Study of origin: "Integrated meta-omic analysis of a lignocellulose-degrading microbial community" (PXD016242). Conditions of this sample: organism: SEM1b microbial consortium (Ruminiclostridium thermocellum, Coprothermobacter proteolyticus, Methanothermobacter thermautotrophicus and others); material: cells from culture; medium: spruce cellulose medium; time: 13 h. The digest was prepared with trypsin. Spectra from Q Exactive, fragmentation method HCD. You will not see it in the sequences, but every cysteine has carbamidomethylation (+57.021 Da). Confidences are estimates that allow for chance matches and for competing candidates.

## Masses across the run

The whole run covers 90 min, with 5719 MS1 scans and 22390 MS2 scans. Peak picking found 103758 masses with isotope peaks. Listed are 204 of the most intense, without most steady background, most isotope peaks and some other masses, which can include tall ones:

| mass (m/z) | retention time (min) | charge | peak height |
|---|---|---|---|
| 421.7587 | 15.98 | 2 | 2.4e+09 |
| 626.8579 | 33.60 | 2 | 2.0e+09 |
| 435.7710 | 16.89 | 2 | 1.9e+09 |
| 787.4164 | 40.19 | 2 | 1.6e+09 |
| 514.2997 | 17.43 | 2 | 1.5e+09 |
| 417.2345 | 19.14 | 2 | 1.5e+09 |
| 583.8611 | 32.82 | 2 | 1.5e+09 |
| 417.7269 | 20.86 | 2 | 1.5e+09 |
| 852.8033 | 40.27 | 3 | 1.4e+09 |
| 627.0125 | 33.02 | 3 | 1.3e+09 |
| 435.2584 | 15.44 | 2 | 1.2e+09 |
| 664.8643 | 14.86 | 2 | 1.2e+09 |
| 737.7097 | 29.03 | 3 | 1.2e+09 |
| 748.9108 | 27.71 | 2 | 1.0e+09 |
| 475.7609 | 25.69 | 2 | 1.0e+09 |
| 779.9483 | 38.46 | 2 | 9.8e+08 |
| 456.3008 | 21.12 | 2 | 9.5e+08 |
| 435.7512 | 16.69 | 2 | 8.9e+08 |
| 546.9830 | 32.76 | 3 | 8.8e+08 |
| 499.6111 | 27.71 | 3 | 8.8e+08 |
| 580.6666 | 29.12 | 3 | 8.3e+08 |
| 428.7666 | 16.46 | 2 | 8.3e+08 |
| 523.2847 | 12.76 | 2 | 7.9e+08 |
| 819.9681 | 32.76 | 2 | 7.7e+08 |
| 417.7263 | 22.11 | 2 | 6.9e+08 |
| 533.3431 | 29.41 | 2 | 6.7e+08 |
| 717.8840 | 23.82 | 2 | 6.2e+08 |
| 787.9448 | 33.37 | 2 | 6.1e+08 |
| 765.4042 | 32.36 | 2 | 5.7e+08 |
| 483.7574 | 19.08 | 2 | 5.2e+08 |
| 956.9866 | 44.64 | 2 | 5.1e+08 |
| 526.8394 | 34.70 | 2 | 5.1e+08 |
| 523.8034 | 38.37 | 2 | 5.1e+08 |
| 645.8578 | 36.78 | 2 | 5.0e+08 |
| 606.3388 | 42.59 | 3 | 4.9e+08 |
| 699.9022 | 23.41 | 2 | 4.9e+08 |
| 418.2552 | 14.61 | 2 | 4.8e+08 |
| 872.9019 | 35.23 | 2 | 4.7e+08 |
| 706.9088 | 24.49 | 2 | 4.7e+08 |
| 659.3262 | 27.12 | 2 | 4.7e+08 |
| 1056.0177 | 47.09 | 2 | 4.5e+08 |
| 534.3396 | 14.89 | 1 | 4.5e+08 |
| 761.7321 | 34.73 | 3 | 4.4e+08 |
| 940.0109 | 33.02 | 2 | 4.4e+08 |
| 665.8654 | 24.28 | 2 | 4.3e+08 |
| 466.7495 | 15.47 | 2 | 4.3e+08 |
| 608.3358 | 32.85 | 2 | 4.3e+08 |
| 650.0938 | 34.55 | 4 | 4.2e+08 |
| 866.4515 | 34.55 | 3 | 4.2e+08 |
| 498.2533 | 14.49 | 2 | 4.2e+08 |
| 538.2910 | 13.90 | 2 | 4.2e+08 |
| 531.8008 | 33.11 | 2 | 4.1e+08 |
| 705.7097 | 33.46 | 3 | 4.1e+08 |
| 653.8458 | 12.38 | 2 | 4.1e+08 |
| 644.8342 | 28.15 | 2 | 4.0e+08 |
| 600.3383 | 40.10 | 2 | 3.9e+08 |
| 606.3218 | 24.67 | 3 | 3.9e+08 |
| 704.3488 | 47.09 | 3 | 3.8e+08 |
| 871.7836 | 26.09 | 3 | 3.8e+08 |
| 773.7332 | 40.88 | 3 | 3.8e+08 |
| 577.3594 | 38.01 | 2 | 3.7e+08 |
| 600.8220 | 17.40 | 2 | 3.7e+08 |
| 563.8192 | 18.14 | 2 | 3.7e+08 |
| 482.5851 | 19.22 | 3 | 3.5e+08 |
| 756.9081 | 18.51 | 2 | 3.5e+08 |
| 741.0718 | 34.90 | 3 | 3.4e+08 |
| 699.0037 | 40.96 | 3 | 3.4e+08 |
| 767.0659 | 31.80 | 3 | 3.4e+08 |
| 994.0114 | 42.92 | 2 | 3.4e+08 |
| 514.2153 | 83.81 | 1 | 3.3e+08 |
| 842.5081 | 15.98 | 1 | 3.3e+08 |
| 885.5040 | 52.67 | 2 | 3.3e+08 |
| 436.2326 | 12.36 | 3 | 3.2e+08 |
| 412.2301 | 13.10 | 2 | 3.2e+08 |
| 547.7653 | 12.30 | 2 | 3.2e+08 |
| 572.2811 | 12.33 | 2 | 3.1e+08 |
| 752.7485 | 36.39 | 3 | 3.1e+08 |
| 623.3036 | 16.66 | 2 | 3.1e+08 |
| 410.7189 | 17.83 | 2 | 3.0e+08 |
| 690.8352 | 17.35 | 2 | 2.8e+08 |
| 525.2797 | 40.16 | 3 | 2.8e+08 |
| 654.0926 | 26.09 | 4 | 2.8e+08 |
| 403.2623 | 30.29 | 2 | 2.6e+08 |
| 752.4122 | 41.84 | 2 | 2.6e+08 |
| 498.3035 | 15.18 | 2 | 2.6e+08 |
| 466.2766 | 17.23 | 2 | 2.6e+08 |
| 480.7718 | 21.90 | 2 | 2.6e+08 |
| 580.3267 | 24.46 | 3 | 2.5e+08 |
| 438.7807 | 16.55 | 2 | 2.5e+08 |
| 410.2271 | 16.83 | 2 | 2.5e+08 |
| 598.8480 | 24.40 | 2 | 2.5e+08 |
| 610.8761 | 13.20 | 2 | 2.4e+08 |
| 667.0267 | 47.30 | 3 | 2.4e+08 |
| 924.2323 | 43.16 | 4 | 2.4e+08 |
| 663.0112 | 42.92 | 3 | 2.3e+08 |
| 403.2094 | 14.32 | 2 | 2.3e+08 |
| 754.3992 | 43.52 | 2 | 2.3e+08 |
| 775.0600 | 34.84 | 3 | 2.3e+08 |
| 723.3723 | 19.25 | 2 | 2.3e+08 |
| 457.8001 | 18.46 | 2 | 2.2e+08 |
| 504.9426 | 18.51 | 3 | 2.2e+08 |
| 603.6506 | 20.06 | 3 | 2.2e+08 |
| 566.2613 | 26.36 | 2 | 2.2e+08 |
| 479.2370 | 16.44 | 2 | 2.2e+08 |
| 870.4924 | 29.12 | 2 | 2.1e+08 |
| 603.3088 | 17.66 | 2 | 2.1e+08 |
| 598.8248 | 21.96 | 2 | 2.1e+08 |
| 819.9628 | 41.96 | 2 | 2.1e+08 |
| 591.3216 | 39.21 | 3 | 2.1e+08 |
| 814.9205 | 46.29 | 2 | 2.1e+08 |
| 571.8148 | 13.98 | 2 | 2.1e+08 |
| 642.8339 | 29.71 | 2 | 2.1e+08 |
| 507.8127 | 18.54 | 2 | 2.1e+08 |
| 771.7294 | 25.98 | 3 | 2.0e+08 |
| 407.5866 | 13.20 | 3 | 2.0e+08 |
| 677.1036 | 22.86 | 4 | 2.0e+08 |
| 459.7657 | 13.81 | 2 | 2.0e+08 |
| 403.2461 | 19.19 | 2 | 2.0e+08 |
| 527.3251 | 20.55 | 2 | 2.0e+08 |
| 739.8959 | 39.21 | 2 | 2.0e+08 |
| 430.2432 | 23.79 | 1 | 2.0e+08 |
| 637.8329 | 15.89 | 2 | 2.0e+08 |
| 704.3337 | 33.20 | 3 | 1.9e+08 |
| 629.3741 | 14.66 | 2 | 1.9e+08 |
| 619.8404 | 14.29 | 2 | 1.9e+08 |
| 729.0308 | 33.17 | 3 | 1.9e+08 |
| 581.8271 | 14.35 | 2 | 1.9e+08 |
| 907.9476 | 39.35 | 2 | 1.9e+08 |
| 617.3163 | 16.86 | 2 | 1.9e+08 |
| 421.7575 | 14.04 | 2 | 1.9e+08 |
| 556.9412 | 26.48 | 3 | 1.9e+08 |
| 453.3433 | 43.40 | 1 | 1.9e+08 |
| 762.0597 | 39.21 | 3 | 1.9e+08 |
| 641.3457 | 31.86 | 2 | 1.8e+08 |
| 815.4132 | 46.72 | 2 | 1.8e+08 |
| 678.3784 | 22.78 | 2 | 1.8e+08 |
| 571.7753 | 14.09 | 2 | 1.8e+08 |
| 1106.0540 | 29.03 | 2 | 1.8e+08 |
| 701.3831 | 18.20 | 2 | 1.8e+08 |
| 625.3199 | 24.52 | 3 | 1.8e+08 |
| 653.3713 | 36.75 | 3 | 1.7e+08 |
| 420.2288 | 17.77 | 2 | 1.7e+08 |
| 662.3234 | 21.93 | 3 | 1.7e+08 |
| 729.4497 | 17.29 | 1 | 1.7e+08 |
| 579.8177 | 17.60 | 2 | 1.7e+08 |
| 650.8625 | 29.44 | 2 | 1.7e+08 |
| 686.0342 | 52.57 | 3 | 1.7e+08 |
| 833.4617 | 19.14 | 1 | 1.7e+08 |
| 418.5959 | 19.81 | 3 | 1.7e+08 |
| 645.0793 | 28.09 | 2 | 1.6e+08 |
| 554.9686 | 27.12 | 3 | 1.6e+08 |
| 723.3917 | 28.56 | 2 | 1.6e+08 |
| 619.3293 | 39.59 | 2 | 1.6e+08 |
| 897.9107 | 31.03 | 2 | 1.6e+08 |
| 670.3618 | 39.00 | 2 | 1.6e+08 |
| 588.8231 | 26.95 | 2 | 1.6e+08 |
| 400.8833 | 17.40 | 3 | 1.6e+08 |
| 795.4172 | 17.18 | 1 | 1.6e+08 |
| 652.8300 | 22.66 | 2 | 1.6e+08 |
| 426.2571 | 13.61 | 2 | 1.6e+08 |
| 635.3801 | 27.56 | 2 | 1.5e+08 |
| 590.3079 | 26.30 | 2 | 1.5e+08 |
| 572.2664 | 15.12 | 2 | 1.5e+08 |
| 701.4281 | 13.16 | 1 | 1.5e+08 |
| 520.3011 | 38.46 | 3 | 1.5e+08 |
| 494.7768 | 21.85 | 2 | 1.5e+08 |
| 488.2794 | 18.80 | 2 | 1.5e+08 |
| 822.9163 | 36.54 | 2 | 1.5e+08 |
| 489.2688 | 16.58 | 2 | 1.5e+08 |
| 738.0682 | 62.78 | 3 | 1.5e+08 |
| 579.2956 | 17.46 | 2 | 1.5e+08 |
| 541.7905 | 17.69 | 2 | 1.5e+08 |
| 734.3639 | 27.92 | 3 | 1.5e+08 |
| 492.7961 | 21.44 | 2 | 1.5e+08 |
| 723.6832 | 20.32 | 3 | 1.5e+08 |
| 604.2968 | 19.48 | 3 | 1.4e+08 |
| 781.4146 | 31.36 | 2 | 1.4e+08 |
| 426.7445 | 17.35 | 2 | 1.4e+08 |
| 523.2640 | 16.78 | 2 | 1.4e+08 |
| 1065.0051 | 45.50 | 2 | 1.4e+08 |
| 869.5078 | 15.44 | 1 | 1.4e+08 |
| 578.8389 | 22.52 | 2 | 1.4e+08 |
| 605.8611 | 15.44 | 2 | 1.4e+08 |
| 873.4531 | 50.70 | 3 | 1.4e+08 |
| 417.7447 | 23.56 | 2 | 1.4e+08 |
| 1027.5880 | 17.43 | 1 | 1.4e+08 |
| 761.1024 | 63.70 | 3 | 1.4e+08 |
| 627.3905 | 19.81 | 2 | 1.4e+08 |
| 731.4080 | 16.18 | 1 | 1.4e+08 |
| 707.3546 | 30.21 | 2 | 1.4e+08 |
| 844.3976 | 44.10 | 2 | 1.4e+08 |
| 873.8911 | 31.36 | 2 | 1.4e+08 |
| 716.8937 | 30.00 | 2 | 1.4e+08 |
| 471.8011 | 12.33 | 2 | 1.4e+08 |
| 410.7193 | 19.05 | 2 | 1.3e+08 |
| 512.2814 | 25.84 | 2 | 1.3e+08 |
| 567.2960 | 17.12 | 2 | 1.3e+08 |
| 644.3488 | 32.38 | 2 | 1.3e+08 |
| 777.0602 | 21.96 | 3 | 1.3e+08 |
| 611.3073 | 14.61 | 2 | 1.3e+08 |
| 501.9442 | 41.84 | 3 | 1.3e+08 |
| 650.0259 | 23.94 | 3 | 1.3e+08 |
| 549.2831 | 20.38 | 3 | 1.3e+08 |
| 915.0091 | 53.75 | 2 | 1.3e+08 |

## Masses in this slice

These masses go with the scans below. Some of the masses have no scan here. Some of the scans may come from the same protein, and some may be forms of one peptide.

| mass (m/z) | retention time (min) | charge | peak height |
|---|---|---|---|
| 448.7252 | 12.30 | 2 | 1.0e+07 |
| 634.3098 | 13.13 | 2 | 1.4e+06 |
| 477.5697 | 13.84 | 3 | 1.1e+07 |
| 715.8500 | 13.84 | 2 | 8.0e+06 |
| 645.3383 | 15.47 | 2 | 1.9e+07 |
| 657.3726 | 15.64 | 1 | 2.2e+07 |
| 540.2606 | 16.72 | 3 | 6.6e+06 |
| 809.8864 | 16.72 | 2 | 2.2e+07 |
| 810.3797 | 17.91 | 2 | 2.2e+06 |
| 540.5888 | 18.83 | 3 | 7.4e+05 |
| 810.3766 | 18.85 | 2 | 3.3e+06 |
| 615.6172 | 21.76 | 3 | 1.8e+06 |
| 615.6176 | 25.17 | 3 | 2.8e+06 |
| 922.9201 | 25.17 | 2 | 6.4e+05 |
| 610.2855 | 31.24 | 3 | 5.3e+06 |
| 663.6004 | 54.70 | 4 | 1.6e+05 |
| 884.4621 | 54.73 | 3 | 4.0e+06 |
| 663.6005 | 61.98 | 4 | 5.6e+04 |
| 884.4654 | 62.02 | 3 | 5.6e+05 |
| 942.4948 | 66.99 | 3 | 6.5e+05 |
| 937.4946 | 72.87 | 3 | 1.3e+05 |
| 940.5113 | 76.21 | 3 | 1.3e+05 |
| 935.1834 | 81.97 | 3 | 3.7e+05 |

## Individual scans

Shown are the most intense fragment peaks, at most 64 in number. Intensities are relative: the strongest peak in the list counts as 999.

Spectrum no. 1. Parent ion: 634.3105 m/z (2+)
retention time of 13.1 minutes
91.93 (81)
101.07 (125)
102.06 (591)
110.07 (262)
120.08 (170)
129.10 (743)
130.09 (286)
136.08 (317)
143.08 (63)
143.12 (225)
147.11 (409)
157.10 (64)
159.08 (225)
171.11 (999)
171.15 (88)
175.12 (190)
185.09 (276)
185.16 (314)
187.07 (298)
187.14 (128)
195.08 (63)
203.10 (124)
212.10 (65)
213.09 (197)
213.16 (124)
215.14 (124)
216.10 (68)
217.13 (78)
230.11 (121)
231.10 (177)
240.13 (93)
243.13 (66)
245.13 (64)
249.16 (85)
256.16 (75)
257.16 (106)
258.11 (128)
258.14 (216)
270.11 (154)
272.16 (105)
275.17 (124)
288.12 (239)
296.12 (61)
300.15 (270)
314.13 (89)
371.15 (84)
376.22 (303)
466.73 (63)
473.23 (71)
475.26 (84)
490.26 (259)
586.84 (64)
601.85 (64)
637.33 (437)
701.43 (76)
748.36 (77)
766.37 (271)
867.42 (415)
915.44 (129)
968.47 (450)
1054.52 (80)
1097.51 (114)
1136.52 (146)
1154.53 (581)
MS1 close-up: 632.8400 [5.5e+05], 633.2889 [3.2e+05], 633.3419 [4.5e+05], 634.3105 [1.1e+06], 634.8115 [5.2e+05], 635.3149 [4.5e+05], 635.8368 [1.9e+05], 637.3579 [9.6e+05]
Ion assignments: 147.11 y1, 275.17 y2, 376.22 y3, 490.26 y4, 637.33 y5, 766.37 y6, 867.42 y7, 968.47 y8, 1097.51 y9, 1154.53 y10, 171.11 b2, 300.15 b3, 129.10 y1-H2O, 130.09 y1-NH3, 257.16 y2-H2O, 258.14 y2-NH3, 473.23 y4-NH3, 748.36 y6-H2O, 1136.52 y10-H2O, 143.12 a2, 272.16 a3, 159.08 internal-GE-CO, 185.09 internal-TT-H2O, 187.07 internal-GE, 203.10 internal-TT, 212.10 internal-TQ-H2O, 213.09 internal-ET-H2O, 216.10 internal-NT, 230.11 internal-TQ, 231.10 internal-ET, 270.11 internal-GET-H2O, 288.12 internal-GET, 101.07 imm Q, 102.06 imm E, 120.08 imm F
Best match: IGETTQ[+0.9840]FNTQK
Chance of being right: 99%
Source protein: Flagellin (Cthe_2236, A3DHK9, Acetivibrio thermocellus)

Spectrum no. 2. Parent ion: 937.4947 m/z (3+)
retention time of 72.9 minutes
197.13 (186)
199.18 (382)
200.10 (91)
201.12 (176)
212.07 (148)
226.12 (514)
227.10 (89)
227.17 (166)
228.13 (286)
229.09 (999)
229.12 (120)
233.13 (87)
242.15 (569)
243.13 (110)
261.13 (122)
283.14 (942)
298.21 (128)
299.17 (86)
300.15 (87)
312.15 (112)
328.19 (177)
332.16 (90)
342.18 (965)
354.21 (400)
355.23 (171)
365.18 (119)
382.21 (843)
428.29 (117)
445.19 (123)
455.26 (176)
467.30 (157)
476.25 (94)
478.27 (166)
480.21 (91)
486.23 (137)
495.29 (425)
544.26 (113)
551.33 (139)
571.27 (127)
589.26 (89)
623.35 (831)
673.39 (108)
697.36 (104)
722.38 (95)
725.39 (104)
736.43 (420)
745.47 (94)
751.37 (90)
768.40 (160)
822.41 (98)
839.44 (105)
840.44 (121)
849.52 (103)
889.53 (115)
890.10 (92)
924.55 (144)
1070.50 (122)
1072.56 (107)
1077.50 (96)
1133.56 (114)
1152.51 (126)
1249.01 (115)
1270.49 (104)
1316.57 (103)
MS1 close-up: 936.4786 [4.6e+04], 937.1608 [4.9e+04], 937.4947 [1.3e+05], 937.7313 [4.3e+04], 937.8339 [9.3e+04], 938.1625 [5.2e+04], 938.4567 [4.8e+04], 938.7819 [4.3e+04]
Ion assignments: 924.55 y9, 229.09 b2, 342.18 b3, 455.26 b4, 697.36 b6, 768.40 b7, 839.44 b8, 212.07 b2-NH3, 751.37 b7-NH3, 822.41 b8-NH3, 283.14 internal-PQG, 332.16 internal-AM[+15.9949]L, 355.23 internal-LQL, 382.21 internal-VPQG, 445.19 internal-QANM, 495.29 internal-PQGVL, 623.35 internal-PQGVLQ, 840.44 b8 isotope
Best match: NNILNQAATAM[+15.9949]LAQANMVPQGVLQLLG at M+1
Chance of being right: 50%
Close rivals: NNILNQAATAMLAQANM[+15.9949]VPQGVLQLLG at M+1 (35%); NNILNQAATAM[+15.9949]LAQAN[+0.9840]MVPQGVLQLLG (5%)
Source protein: a variant or close relative of Flagellin (Cthe_2236, A3DHK9, Acetivibrio thermocellus)

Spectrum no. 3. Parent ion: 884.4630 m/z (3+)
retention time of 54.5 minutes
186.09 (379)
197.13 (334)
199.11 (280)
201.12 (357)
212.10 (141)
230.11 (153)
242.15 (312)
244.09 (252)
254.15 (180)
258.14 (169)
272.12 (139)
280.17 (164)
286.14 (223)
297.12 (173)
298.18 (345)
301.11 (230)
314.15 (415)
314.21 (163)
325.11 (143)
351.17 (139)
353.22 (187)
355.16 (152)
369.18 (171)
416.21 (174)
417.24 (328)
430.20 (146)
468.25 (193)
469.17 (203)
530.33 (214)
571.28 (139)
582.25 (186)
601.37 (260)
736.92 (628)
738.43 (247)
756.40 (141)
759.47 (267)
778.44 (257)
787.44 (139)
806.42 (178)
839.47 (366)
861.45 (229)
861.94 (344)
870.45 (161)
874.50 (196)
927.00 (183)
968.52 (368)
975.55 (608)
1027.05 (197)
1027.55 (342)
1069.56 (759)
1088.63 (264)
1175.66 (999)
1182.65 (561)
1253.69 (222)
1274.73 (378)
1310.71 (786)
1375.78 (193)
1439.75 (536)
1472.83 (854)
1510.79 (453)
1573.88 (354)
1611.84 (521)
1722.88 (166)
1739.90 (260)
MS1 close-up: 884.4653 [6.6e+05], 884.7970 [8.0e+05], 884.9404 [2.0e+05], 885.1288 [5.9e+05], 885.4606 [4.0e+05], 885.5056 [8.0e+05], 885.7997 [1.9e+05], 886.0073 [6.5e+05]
Ion assignments: 417.24 y3, 530.33 y4, 601.37 y5, 738.43 y6, 839.47 y7, 968.52 y8, 1069.56 y9, 1182.65 y10, 1253.69 y11, 1310.71 y12, 1439.75 y13, 1510.79 y14, 1611.84 y15, 806.42 y15++, 1739.90 y16, 870.45 y16++, 927.00 y17++, 1027.05 y19++, 186.09 b2, 314.15 b3, 1722.88 y16-NH3, 861.45 y16-H2O++, 861.94 y16-NH3++, 297.12 b3-NH3, 469.17 b5-NH3, 582.25 b6-NH3, 201.12 internal-IS, 212.10 internal-QT-H2O, 230.11 internal-QT, 242.15 internal-IQ, 244.09 internal-QD, 258.14 internal-GIS, 286.14 internal-DGI, 301.11 internal-QDG, 314.21 internal-ISL, 430.20 internal-QTAE, 1027.55 y19++ isotope
Best match: NAQDGISLIQTAEGALTETHAILQ[+0.9840]R
Chance of being right: 98%
Source protein: Flagellin (Cthe_2236, A3DHK9, Acetivibrio thermocellus)

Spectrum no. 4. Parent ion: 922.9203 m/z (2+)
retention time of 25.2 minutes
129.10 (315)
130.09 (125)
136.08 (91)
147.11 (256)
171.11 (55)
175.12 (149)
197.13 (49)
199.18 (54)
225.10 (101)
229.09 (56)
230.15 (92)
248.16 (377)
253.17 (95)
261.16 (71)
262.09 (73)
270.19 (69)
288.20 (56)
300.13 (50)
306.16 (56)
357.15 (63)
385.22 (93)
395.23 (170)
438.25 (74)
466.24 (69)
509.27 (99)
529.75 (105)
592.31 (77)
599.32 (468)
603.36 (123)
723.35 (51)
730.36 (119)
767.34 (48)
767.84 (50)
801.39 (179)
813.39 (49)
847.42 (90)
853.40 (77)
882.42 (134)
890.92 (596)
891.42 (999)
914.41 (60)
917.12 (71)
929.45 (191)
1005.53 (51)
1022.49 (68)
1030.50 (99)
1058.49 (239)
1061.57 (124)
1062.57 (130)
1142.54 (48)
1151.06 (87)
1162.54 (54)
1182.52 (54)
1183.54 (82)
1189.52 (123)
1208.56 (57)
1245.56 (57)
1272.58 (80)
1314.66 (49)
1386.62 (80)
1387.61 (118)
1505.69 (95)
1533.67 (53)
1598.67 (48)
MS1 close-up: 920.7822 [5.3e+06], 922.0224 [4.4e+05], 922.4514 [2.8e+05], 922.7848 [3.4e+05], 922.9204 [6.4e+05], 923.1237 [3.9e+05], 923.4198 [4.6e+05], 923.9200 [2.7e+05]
Ion assignments: 147.11 y1, 248.16 y2, 395.23 y3, 509.27 y4, 270.19 b2, 385.22 b3, 599.32 b5, 730.36 b6, 801.39 b7, 929.45 b8, 1058.49 b9, 529.75 b9++, 129.10 y1-H2O, 130.09 y1-NH3, 230.15 y2-H2O, 592.31 y5-CH4SO, 723.35 y6-CH4SO, 1182.52 y10-CH4SO, 253.17 b2-NH3, 1272.58 b11-CH4SO, 1386.62 b12-CH4SO, 1030.50 a9, 890.92 parent-CH4SO++, 914.41 parent-NH3++, 891.42 parent-CH4SO++ isotope
Best match: IRDVDMAQEMM[+15.9949]NFTK
Chance of being right: 85%
Close rivals: IRDVDMAQEM[+15.9949]MNFTK (10%)
Same sequence; the site is what is uncertain.
Source protein: Flagellin (Cthe_2236, A3DHK9, Acetivibrio thermocellus)

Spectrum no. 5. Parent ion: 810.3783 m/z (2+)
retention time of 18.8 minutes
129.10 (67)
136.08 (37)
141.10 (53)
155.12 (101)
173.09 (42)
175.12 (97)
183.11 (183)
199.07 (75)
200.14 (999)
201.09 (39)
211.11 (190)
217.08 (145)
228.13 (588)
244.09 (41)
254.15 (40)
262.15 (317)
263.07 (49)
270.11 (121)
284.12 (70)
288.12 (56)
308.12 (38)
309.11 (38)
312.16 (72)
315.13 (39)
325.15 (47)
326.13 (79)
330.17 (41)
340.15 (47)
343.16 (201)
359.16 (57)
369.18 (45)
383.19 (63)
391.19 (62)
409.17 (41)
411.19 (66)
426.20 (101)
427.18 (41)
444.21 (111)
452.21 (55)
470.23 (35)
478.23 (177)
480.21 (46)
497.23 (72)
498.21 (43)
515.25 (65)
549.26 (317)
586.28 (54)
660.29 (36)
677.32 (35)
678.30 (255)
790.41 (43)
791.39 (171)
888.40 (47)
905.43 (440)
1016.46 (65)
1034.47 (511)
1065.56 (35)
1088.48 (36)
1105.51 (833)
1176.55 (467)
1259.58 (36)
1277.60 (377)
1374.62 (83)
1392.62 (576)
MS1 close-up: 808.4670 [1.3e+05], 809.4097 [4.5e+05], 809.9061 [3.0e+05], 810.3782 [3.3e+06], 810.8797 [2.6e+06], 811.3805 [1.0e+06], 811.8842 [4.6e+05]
Ion assignments: 175.12 y1, 262.15 y2, 391.19 y3, 478.23 y4, 549.26 y5, 678.30 y6, 791.39 y7, 905.43 y8, 1034.47 y9, 1105.51 y10, 1176.55 y11, 1277.60 y12, 1392.62 y13, 228.13 b2, 343.16 b3, 444.21 b4, 515.25 b5, 586.28 b6, 660.29 y6-H2O, 888.40 y8-NH3, 1016.46 y9-H2O, 1088.48 y10-NH3, 1259.58 y12-H2O, 1374.62 y13-H2O, 211.11 b2-NH3, 325.15 b3-H2O, 326.13 b3-NH3, 426.20 b4-H2O, 427.18 b4-NH3, 497.23 b5-H2O, 498.21 b5-NH3, 200.14 a2, 173.09 internal-TA, 199.07 internal-DT-H2O, 201.09 internal-AE, 217.08 internal-DT, 244.09 internal-EN, 270.11 internal-DTA-H2O, 288.12 internal-DTA, 312.16 internal-LDT-H2O, 315.13 internal-AEN, 330.17 internal-LDT, 359.16 internal-DTAA
Best match: NLDTAAENLQ[+0.9840]ASESR
Chance of being right: 98%
Source protein: Flagellin (Cthe_2236, A3DHK9, Acetivibrio thermocellus)

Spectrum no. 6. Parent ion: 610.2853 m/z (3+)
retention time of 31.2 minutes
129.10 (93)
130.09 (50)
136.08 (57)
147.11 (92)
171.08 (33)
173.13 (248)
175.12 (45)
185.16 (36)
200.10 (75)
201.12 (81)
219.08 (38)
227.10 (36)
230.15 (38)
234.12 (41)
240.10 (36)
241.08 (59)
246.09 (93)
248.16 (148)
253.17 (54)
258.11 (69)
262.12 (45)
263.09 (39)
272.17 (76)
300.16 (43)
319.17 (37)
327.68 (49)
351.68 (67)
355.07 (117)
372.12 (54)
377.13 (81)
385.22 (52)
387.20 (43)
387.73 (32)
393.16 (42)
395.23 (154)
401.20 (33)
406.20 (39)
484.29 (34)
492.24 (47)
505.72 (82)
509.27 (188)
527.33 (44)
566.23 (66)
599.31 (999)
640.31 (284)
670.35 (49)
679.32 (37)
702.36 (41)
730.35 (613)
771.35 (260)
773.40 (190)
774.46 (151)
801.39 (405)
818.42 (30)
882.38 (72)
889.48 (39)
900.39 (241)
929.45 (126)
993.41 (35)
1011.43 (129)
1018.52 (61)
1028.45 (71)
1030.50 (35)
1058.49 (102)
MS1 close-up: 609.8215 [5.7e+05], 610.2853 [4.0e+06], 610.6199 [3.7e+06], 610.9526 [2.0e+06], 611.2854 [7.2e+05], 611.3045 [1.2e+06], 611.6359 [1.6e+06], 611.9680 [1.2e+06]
Relative to scan 4, this peptide measures about 15.99 Da lighter. The peaks in common include scan 4's b6, b7, b8, b9, y1, y2, y3 and y4.
Ion assignments: 147.11 y1, 248.16 y2, 395.23 y3, 509.27 y4, 640.31 y5, 771.35 y6, 900.39 y7, 1028.45 y8, 385.22 b3, 484.29 b4, 599.31 b5, 300.16 b5++, 730.35 b6, 801.39 b7, 401.20 b7++, 929.45 b8, 1058.49 b9, 129.10 y1-H2O, 130.09 y1-NH3, 230.15 y2-H2O, 492.24 y4-NH3, 882.38 y7-H2O, 1011.43 y8-NH3, 505.72 y8-H2O++, 253.17 b2-NH3, 702.36 a6, 773.40 a7, 1030.50 a9, 200.10 internal-AQ, 234.12 internal-NF-CO, 240.10 internal-QE-H2O, 246.09 internal-MN, 258.11 internal-QE, 262.12 internal-NF, 263.09 internal-MM, 377.13 internal-MMN, 393.16 internal-MNF
Best match: IRDVDMAQEMMNFTK
Chance of being right: 99%
Source protein: Flagellin (Cthe_2236, A3DHK9, Acetivibrio thermocellus)

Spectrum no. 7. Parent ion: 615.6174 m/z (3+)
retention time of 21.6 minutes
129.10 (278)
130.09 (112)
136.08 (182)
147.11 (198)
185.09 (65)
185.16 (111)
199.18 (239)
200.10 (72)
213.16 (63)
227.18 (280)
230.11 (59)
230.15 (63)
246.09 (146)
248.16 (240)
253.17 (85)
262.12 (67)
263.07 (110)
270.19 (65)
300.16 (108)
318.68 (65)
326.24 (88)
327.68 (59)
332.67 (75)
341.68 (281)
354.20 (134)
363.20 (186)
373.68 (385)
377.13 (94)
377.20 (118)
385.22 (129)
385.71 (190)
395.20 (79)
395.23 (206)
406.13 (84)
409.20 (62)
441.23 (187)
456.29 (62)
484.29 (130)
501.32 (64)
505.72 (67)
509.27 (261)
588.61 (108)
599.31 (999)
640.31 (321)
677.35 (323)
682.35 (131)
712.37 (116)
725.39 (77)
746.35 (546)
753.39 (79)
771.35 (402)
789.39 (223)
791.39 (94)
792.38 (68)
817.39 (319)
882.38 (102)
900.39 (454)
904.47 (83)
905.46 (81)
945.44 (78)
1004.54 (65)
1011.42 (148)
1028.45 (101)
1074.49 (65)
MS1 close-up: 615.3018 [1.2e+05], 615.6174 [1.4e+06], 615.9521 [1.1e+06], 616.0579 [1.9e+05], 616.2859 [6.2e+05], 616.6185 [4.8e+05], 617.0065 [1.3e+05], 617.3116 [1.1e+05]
Same neutral mass as scan 4, at another charge, but 4 min earlier. A modification may sit on another residue here, which would move the fragments between the two sites. Recurring here: that scan's b2, b3, b5, y1, y2, y3 and y4.
Ion assignments: 147.11 y1, 248.16 y2, 395.23 y3, 509.27 y4, 640.31 y5, 771.35 y6, 900.39 y7, 1028.45 y8, 270.19 b2, 385.22 b3, 484.29 b4, 599.31 b5, 300.16 b5++, 746.35 b6, 373.68 b6++, 817.39 b7, 409.20 b7++, 945.44 b8, 1074.49 b9, 129.10 y1-H2O, 130.09 y1-NH3, 230.15 y2-H2O, 882.38 y7-H2O, 1011.42 y8-NH3, 505.72 y8-H2O++, 253.17 b2-NH3, 682.35 b6-CH4SO, 753.39 b7-CH4SO, 456.29 a4, 789.39 a7, 200.10 internal-AQ, 246.09 internal-MN, 262.12 internal-NF, 263.07 internal-DM[+15.9949], 377.13 internal-MMN
Best match: IRDVDM[+15.9949]AQEMMNFTK
Chance of being right: 99%
Source protein: Flagellin (Cthe_2236, A3DHK9, Acetivibrio thermocellus)

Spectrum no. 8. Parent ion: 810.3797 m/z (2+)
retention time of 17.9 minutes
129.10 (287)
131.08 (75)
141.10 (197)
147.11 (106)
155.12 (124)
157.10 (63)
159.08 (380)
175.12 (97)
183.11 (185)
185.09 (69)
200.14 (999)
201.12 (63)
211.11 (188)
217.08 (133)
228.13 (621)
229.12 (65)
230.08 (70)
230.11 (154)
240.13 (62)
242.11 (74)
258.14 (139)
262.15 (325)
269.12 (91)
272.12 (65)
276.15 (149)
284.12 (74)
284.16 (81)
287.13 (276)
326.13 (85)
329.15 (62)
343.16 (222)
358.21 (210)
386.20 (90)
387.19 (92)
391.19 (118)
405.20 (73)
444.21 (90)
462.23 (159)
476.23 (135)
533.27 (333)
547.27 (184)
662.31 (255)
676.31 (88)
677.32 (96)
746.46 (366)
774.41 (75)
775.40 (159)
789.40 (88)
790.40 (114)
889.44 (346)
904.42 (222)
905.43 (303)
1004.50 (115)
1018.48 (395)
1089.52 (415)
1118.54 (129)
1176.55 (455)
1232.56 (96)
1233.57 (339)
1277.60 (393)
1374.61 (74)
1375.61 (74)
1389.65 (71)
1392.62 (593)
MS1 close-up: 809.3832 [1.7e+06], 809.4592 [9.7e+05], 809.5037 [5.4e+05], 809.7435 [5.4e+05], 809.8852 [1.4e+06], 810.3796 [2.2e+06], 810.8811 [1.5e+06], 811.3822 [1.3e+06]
The same precursor as scan 5. A modification may sit on another residue here, which would move the fragments between the two sites. The peaks in common include scan 5's b4, y1, y2, y3, y8, y11, y12 and y13.
Ion assignments: 175.12 y1, 262.15 y2, 391.19 y3, 677.32 y6, 790.40 y7, 905.43 y8, 1176.55 y11, 1277.60 y12, 1392.62 y13, 228.13 b2, 343.16 b3, 444.21 b4, 1374.61 y13-H2O, 211.11 b2-NH3, 326.13 b3-NH3, 200.14 a2, 131.08 internal-AS-CO, 159.08 internal-AS, 201.12 internal-LD-CO, 217.08 internal-DT, 229.12 internal-LD, 269.12 internal-QAS-H2O, 272.12 internal-AAE, 287.13 internal-QAS, 1375.61 y13-H2O isotope
Best match: NLDTAAEN[+0.9840]LQASESR
Chance of being right: 98%
Source protein: Flagellin (Cthe_2236, A3DHK9, Acetivibrio thermocellus)

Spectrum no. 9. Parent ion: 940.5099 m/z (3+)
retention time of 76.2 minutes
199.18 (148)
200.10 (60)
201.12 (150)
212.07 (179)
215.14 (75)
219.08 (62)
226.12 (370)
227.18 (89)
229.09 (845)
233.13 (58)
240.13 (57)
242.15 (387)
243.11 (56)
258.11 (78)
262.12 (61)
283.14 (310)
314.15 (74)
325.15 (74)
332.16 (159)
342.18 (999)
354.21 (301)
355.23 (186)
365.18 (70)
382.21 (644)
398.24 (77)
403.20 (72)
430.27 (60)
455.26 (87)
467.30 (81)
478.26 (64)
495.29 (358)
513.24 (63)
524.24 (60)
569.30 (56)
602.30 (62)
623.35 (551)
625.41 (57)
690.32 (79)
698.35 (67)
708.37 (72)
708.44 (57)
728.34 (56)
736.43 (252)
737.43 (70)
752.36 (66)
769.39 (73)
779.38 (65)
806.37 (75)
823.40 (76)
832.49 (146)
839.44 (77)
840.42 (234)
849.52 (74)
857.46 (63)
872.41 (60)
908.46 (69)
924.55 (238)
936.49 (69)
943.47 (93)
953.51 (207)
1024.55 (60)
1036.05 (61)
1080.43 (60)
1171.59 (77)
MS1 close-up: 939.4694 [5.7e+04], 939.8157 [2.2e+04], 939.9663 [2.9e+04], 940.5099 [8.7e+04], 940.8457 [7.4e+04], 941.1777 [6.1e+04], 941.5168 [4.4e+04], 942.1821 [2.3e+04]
Ion assignments: 430.27 y4, 924.55 y9, 229.09 b2, 342.18 b3, 455.26 b4, 569.30 b5, 698.35 b6, 769.39 b7, 840.42 b8, 953.51 b9, 1024.55 b10, 1171.59 b11, 212.07 b2-NH3, 325.15 b3-NH3, 752.36 b7-NH3, 823.40 b8-NH3, 936.49 b9-NH3, 283.14 internal-PQG, 314.15 internal-QAN, 332.16 internal-IAM[+15.9949], 355.23 internal-LQL, 382.21 internal-VPQG, 398.24 internal-QGVL, 403.20 internal-AIAM[+15.9949], 495.29 internal-PQGVL, 623.35 internal-PQGVLQ
Best match: NNILNQ[+0.9840]AAIAM[+15.9949]LAQANQVPQGVLQLLG
Chance of being right: 85%
Close rivals: NNILN[+0.9840]QAAIAM[+15.9949]LAQANQVPQGVLQLLG (5%)
Same sequence; the site is what is uncertain.
Source protein: Flagellin (Cthe_2236, A3DHK9, Acetivibrio thermocellus)

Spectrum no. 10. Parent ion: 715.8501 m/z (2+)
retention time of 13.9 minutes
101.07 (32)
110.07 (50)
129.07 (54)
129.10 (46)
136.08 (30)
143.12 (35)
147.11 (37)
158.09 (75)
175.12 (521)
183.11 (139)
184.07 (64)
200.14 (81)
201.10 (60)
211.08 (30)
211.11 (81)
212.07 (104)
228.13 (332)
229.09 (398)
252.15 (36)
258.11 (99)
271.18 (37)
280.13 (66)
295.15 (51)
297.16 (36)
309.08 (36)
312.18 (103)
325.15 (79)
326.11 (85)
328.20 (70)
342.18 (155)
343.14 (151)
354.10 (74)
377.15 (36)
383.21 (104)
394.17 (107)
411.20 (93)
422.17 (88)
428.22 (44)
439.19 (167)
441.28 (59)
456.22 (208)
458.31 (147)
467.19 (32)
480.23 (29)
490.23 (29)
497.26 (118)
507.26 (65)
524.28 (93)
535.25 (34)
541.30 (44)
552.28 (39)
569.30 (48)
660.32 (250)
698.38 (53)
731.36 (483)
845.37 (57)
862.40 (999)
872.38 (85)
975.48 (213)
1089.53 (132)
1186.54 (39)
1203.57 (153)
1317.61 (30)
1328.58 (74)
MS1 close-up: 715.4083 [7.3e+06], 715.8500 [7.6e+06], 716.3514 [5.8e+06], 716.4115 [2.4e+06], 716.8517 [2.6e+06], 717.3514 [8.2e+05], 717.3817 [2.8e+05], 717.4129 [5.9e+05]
Ion assignments: 175.12 y1, 312.18 y2, 383.21 y3, 497.26 y4, 660.32 y5, 731.36 y6, 862.40 y7, 975.48 y8, 1089.53 y9, 1203.57 y10, 1317.61 y11, 228.13 b2, 342.18 b3, 456.22 b4, 569.30 b5, 158.09 y1-NH3, 295.15 y2-NH3, 480.23 y4-NH3, 845.37 y7-NH3, 1186.54 y10-NH3, 211.11 b2-NH3, 325.15 b3-NH3, 439.19 b4-NH3, 552.28 b5-NH3, 200.14 a2, 201.10 internal-NN-CO, 229.09 internal-NN, 343.14 internal-NNN, 110.07 imm H, 136.08 imm Y
Best match: INNNIMAYNAHR
Chance of being right: 99%
Source protein: Flagellin (Cthe_2236, A3DHK9, Acetivibrio thermocellus)

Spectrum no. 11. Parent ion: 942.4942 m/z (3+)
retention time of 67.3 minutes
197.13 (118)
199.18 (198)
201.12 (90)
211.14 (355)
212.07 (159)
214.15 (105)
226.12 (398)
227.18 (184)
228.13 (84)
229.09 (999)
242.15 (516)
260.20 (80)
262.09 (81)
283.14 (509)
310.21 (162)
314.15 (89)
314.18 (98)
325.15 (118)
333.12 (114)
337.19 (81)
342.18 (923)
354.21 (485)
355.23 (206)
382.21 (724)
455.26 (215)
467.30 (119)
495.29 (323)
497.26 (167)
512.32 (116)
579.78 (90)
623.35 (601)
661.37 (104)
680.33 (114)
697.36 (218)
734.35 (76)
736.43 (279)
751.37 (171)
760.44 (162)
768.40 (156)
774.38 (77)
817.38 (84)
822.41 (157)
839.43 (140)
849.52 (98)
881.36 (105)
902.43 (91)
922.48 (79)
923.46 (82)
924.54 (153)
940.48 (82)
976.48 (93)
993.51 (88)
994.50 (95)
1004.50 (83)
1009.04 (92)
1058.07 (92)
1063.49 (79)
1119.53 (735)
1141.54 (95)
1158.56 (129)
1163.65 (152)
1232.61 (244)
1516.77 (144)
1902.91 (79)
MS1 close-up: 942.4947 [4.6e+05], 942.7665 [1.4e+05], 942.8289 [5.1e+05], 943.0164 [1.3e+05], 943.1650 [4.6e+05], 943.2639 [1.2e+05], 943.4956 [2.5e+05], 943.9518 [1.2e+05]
Ion assignments: 924.54 y9, 229.09 b2, 342.18 b3, 455.26 b4, 697.36 b6, 768.40 b7, 839.43 b8, 940.48 b9, 1158.56 b11, 212.07 b2-NH3, 325.15 b3-NH3, 680.33 b6-NH3, 751.37 b7-NH3, 822.41 b8-NH3, 922.48 b9-H2O, 923.46 b9-NH3, 993.51 b10-H2O, 1141.54 b11-NH3, 314.18 a3, 283.14 internal-PQG, 314.15 internal-NQA, 333.12 internal-ANM[+15.9949], 355.23 internal-LQL, 382.21 internal-VPQG, 495.29 internal-PQGVL, 623.35 internal-PQGVLQ
Best match: NNILNQAATAM[+15.9949]LAQANM[+15.9949]VPQGVLQLLG
Chance of being right: 90%
Source protein: a variant or close relative of Flagellin (Cthe_2236, A3DHK9, Acetivibrio thermocellus)

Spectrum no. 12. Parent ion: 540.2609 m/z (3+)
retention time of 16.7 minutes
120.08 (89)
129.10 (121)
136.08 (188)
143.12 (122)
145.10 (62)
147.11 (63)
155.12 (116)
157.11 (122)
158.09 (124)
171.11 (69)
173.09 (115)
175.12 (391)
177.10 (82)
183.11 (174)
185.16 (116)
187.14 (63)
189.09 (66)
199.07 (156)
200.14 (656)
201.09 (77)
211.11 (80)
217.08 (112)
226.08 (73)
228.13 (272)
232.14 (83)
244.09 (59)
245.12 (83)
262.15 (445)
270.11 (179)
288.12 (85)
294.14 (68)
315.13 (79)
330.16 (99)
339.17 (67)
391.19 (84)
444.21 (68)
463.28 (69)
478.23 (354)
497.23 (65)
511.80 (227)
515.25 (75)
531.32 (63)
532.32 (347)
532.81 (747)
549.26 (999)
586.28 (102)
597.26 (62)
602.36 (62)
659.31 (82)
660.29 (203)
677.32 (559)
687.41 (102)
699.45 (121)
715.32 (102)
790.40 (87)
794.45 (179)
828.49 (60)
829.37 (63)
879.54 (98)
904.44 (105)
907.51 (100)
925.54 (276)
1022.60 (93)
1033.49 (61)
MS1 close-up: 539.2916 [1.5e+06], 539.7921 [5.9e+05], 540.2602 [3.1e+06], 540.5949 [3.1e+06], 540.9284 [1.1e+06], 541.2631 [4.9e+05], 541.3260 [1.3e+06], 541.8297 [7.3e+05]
Compared with scan 5, the neutral mass is about 0.98 Da lighter. Shared peaks include that scan's b4, b5, b6, y1, y2, y3, y4 and y5. Shifted by that mass: that scan's y6 to 677.32, y7 to 790.40, y8 to 904.44, y9 to 1033.49.
Ion assignments: 175.12 y1, 262.15 y2, 391.19 y3, 478.23 y4, 549.26 y5, 677.32 y6, 339.17 y6++, 790.40 y7, 904.44 y8, 1033.49 y9, 228.13 b2, 444.21 b4, 515.25 b5, 586.28 b6, 715.32 b7, 829.37 b8, 157.11 y1-H2O, 158.09 y1-NH3, 245.12 y2-NH3, 659.31 y6-H2O, 660.29 y6-NH3, 330.16 y6-H2O++, 211.11 b2-NH3, 497.23 b5-H2O, 200.14 a2, 145.10 internal-TA-CO, 173.09 internal-TA, 189.09 internal-DT-CO, 199.07 internal-DT-H2O, 201.09 internal-AE, 217.08 internal-DT, 226.08 internal-EN-H2O, 244.09 internal-EN, 270.11 internal-DTA-H2O, 288.12 internal-DTA, 315.13 internal-AEN
Best match: NLDTAAENLQASESR
Chance of being right: 99%
Source protein: Flagellin (Cthe_2236, A3DHK9, Acetivibrio thermocellus)

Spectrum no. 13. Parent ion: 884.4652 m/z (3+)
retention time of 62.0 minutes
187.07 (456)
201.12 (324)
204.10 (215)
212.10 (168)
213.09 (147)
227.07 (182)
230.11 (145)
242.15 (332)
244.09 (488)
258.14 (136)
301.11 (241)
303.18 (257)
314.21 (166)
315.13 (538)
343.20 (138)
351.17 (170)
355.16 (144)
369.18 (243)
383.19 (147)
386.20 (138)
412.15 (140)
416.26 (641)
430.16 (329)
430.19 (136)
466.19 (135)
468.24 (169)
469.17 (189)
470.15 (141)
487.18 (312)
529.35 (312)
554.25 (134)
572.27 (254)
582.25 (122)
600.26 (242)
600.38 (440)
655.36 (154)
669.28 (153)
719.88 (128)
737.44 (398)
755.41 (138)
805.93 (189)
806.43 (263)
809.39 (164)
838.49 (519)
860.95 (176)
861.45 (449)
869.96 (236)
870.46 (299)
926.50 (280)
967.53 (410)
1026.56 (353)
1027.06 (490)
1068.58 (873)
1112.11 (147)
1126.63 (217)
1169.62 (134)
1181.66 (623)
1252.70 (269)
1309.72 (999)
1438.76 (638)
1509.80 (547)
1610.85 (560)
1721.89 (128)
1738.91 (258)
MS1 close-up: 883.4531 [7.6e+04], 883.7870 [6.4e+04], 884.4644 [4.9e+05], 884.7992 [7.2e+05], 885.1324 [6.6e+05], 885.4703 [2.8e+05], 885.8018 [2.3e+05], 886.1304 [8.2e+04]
Ion assignments: 303.18 y2, 416.26 y3, 529.35 y4, 600.38 y5, 737.44 y6, 838.49 y7, 967.53 y8, 1068.58 y9, 1181.66 y10, 1252.70 y11, 1309.72 y12, 655.36 y12++, 1438.76 y13, 719.88 y13++, 1509.80 y14, 755.41 y14++, 1610.85 y15, 805.93 y15++, 1738.91 y16, 869.96 y16++, 926.50 y17++, 1026.56 y19++, 187.07 b2, 315.13 b3, 430.16 b4, 487.18 b5, 600.26 b6, 1721.89 y16-NH3, 860.95 y16-H2O++, 861.45 y16-NH3++, 412.15 b4-H2O, 469.17 b5-H2O, 470.15 b5-NH3, 582.25 b6-H2O, 669.28 b7-H2O, 572.27 a6, 201.12 internal-IS, 212.10 internal-QT-H2O, 230.11 internal-QT, 242.15 internal-IQ, 244.09 internal-QD, 258.14 internal-GIS, 301.11 internal-QDG, 314.21 internal-ISL, 343.20 internal-IQT, 430.19 internal-QTAE, 806.43 y15++ isotope, 870.46 y16++ isotope, 1027.06 y19++ isotope
Best match: N[+0.9840]AQDGISLIQTAEGALTETHAILQR
Chance of being right: 95%
Source protein: Flagellin (Cthe_2236, A3DHK9, Acetivibrio thermocellus)

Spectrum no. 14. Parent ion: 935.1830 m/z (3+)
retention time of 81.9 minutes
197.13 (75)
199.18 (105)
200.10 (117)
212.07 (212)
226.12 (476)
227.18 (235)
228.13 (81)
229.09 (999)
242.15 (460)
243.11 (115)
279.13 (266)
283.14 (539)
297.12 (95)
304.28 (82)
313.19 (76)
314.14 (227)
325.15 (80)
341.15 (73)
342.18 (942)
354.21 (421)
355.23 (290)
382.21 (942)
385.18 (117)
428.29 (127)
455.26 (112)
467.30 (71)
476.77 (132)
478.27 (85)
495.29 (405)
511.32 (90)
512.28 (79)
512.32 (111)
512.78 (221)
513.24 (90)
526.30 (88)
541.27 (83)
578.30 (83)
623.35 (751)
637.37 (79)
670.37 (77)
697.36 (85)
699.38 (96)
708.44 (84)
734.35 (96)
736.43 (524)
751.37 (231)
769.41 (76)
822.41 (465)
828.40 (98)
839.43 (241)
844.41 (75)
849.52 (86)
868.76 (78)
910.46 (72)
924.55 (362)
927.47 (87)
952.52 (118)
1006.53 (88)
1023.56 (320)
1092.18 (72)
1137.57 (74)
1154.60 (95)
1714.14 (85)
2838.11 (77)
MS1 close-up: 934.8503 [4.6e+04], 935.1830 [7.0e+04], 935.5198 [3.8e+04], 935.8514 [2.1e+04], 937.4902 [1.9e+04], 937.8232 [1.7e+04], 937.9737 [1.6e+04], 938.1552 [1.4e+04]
Ion assignments: 924.55 y9, 229.09 b2, 342.18 b3, 455.26 b4, 697.36 b6, 839.43 b8, 952.52 b9, 1023.56 b10, 1154.60 b11, 212.07 b2-NH3, 325.15 b3-NH3, 751.37 b7-NH3, 822.41 b8-NH3, 1006.53 b10-NH3, 1137.57 b11-NH3, 283.14 internal-PQG, 313.19 internal-LAQ, 314.14 internal-NQA, 355.23 internal-LQL, 382.21 internal-VPQG, 385.18 internal-NQAA, 495.29 internal-PQGVL, 623.35 internal-PQGVLQ
Best match: NNILNQAAIAMLAQANQVPQGVLQLLG at M+1
Chance of being right: 85%
Source protein: Flagellin (Cthe_2236, A3DHK9, Acetivibrio thermocellus)

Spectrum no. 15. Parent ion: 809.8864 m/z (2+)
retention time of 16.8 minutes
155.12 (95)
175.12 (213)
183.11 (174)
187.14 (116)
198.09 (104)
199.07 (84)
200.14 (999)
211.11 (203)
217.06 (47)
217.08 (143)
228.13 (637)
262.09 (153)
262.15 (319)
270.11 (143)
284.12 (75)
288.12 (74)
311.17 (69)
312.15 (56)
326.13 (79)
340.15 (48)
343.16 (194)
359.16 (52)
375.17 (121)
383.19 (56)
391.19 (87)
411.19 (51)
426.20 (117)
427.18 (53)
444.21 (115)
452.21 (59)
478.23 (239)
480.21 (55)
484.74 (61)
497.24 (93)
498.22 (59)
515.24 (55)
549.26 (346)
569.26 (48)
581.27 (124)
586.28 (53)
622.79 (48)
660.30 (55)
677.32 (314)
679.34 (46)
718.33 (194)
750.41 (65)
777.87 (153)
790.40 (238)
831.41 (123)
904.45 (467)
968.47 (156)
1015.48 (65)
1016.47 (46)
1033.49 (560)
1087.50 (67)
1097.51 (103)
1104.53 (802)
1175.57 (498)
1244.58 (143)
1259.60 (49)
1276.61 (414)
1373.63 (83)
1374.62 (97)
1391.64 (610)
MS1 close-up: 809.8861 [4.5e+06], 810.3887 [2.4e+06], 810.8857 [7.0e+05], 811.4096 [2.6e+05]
The same neutral mass as scan 12, at another charge and at about the same time. The peaks in common include scan 12's y2, y3, y4, y5, y6, y7, y8 and y9.
Ion assignments: 175.12 y1, 262.15 y2, 391.19 y3, 478.23 y4, 549.26 y5, 677.32 y6, 790.40 y7, 904.45 y8, 1033.49 y9, 1104.53 y10, 1175.57 y11, 1276.61 y12, 1391.64 y13, 228.13 b2, 343.16 b3, 444.21 b4, 515.24 b5, 586.28 b6, 660.30 y6-NH3, 1015.48 y9-H2O, 1016.47 y9-NH3, 1087.50 y10-NH3, 1373.63 y13-H2O, 1374.62 y13-NH3, 211.11 b2-NH3, 326.13 b3-NH3, 426.20 b4-H2O, 427.18 b4-NH3, 497.24 b5-H2O, 498.22 b5-NH3, 569.26 b6-NH3, 200.14 a2, 199.07 internal-DT-H2O, 217.08 internal-DT, 270.11 internal-DTA-H2O, 288.12 internal-DTA, 359.16 internal-DTAA
Best match: NLDTAAENLQASESR
Chance of being right: 99%
Source protein: Flagellin (Cthe_2236, A3DHK9, Acetivibrio thermocellus)

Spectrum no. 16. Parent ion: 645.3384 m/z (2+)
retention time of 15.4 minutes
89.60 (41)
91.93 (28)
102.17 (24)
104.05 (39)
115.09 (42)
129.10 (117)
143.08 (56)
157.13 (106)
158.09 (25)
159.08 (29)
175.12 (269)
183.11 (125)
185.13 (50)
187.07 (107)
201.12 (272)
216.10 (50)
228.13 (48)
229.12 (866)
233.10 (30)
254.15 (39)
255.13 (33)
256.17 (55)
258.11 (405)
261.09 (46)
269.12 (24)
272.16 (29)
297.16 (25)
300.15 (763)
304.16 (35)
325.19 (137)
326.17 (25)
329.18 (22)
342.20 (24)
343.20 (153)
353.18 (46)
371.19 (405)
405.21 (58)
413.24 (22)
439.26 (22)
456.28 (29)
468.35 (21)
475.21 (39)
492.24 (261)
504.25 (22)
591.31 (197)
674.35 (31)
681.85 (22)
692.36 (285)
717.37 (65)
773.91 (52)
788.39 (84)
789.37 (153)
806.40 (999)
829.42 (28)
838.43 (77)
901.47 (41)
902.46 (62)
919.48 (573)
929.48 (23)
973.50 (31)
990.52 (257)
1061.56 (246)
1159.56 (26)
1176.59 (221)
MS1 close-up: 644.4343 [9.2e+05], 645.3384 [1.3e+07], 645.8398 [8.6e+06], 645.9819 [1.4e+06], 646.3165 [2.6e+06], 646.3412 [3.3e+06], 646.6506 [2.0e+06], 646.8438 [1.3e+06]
Ion assignments: 175.12 y1, 304.16 y2, 405.21 y3, 492.24 y4, 591.31 y5, 692.36 y6, 806.40 y7, 919.48 y8, 990.52 y9, 1061.56 y10, 1176.59 y11, 229.12 b2, 300.15 b3, 371.19 b4, 158.09 y1-NH3, 475.21 y4-NH3, 674.35 y6-H2O, 788.39 y7-H2O, 789.37 y7-NH3, 901.47 y8-H2O, 902.46 y8-NH3, 973.50 y9-NH3, 1159.56 y11-NH3, 353.18 b4-H2O, 201.12 a2, 272.16 a3, 343.20 a4, 115.09 internal-AA-CO, 143.08 internal-AA, 157.13 internal-AI-CO, 159.08 internal-DA-CO, 185.13 internal-AI, 187.07 internal-DA, 216.10 internal-NT, 228.13 internal-IN, 256.17 internal-AAI, 258.11 internal-DAA, 329.18 internal-INT
Best match: IDAAINTVSTER
Chance of being right: 99%
Source protein: a variant or close relative of Flagellin (Cthe_2236, A3DHK9, Acetivibrio thermocellus)

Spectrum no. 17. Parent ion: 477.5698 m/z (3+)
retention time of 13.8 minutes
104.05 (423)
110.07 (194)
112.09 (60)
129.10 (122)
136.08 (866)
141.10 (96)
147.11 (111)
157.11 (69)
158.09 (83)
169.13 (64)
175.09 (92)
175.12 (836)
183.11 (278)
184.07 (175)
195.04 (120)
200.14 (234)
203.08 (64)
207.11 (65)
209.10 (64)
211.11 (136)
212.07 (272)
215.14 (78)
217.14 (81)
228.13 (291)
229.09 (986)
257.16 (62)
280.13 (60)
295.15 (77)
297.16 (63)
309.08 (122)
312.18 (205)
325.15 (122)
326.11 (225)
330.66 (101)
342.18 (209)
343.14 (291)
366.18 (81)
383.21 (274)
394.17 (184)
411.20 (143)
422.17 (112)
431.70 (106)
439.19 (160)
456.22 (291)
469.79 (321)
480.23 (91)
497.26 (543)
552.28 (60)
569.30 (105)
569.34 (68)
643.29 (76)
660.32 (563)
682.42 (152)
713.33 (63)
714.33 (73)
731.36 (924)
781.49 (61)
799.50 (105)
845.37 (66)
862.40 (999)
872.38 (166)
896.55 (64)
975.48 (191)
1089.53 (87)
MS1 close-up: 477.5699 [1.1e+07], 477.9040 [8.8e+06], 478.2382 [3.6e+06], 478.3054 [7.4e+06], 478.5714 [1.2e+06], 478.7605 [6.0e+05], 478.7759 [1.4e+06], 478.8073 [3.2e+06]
The same neutral mass as scan 10, in a different charge state and at about the same time. Shared peaks include scan 10's y2, y3, y4, y5, y6, y7, y8 and y9.
Ion assignments: 175.12 y1, 312.18 y2, 383.21 y3, 497.26 y4, 660.32 y5, 330.66 y5++, 731.36 y6, 366.18 y6++, 862.40 y7, 431.70 y7++, 975.48 y8, 1089.53 y9, 228.13 b2, 342.18 b3, 456.22 b4, 569.30 b5, 157.11 y1-H2O, 158.09 y1-NH3, 295.15 y2-NH3, 480.23 y4-NH3, 643.29 y5-NH3, 714.33 y6-NH3, 845.37 y7-NH3, 211.11 b2-NH3, 325.15 b3-NH3, 439.19 b4-NH3, 552.28 b5-NH3, 200.14 a2, 175.09 internal-MA-CO, 203.08 internal-MA, 209.10 internal-AH, 229.09 internal-NN, 343.14 internal-NNN, 104.05 imm M, 110.07 imm H, 112.09 imm R-NH3, 136.08 imm Y
Best match: INNNIMAYNAHR
Chance of being right: 99%
Source protein: Flagellin (Cthe_2236, A3DHK9, Acetivibrio thermocellus)
Likely also present: RIVEAIVR, 2+, precursor 478.31. Ions: 569.34 b5, 682.42 b6, 781.49 b7, 799.50 y7

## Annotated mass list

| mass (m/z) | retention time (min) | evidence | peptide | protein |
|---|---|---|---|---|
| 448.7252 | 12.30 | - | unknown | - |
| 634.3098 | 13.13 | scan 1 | IGETTQ[+0.9840]FNTQK | Flagellin (A3DHK9) |
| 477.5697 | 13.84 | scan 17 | INNNIMAYNAHR | Flagellin (A3DHK9) |
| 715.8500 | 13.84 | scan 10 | INNNIMAYNAHR | Flagellin (A3DHK9) |
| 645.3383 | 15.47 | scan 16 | IDAAINTVSTER | a variant or close relative of Flagellin (A3DHK9) |
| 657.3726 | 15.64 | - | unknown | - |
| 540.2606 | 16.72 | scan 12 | NLDTAAENLQASESR | Flagellin (A3DHK9) |
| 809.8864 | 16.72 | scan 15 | NLDTAAENLQASESR | Flagellin (A3DHK9) |
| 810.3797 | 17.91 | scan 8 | NLDTAAEN[+0.9840]LQASESR | Flagellin (A3DHK9) |
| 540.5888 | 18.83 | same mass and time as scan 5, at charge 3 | NLDTAAENLQ[+0.9840]ASESR | Flagellin (A3DHK9) |
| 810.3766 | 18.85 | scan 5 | NLDTAAENLQ[+0.9840]ASESR | Flagellin (A3DHK9) |
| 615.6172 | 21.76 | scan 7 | IRDVDM[+15.9949]AQEMMNFTK | Flagellin (A3DHK9) |
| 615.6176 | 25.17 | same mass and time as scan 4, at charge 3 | IRDVDMAQEMM[+15.9949]NFTK (site uncertain) | Flagellin (A3DHK9) |
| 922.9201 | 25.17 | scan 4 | IRDVDMAQEMM[+15.9949]NFTK (site uncertain) | Flagellin (A3DHK9) |
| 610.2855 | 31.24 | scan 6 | IRDVDMAQEMMNFTK | Flagellin (A3DHK9) |
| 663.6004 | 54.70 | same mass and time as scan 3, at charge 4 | NAQDGISLIQTAEGALTETHAILQ[+0.9840]R | Flagellin (A3DHK9) |
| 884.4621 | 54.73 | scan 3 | NAQDGISLIQTAEGALTETHAILQ[+0.9840]R | Flagellin (A3DHK9) |
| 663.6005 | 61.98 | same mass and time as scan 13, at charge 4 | N[+0.9840]AQDGISLIQTAEGALTETHAILQR | Flagellin (A3DHK9) |
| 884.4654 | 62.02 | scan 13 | N[+0.9840]AQDGISLIQTAEGALTETHAILQR | Flagellin (A3DHK9) |
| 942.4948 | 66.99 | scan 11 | NNILNQAATAM[+15.9949]LAQANM[+15.9949]VPQGVLQLLG | a variant or close relative of Flagellin (A3DHK9) |
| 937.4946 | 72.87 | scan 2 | NNILNQAATAM[+15.9949]LAQANMVPQGVLQLLG at M+1 (modification uncertain) | a variant or close relative of Flagellin (A3DHK9) |
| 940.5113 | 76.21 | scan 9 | NNILNQ[+0.9840]AAIAM[+15.9949]LAQANQVPQGVLQLLG (site uncertain) | Flagellin (A3DHK9) |
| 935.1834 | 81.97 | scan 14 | NNILNQAAIAMLAQANQVPQGVLQLLG at M+1 | Flagellin (A3DHK9) |

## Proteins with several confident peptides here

- Scans 1, 2, 3, 4, 5, 6, 7, 8, 9, 10, 11, 12, 13, 14, 15, 16 and 17: 8 peptides of Flagellin (Cthe_2236, A3DHK9, Acetivibrio thermocellus) or of its close relatives.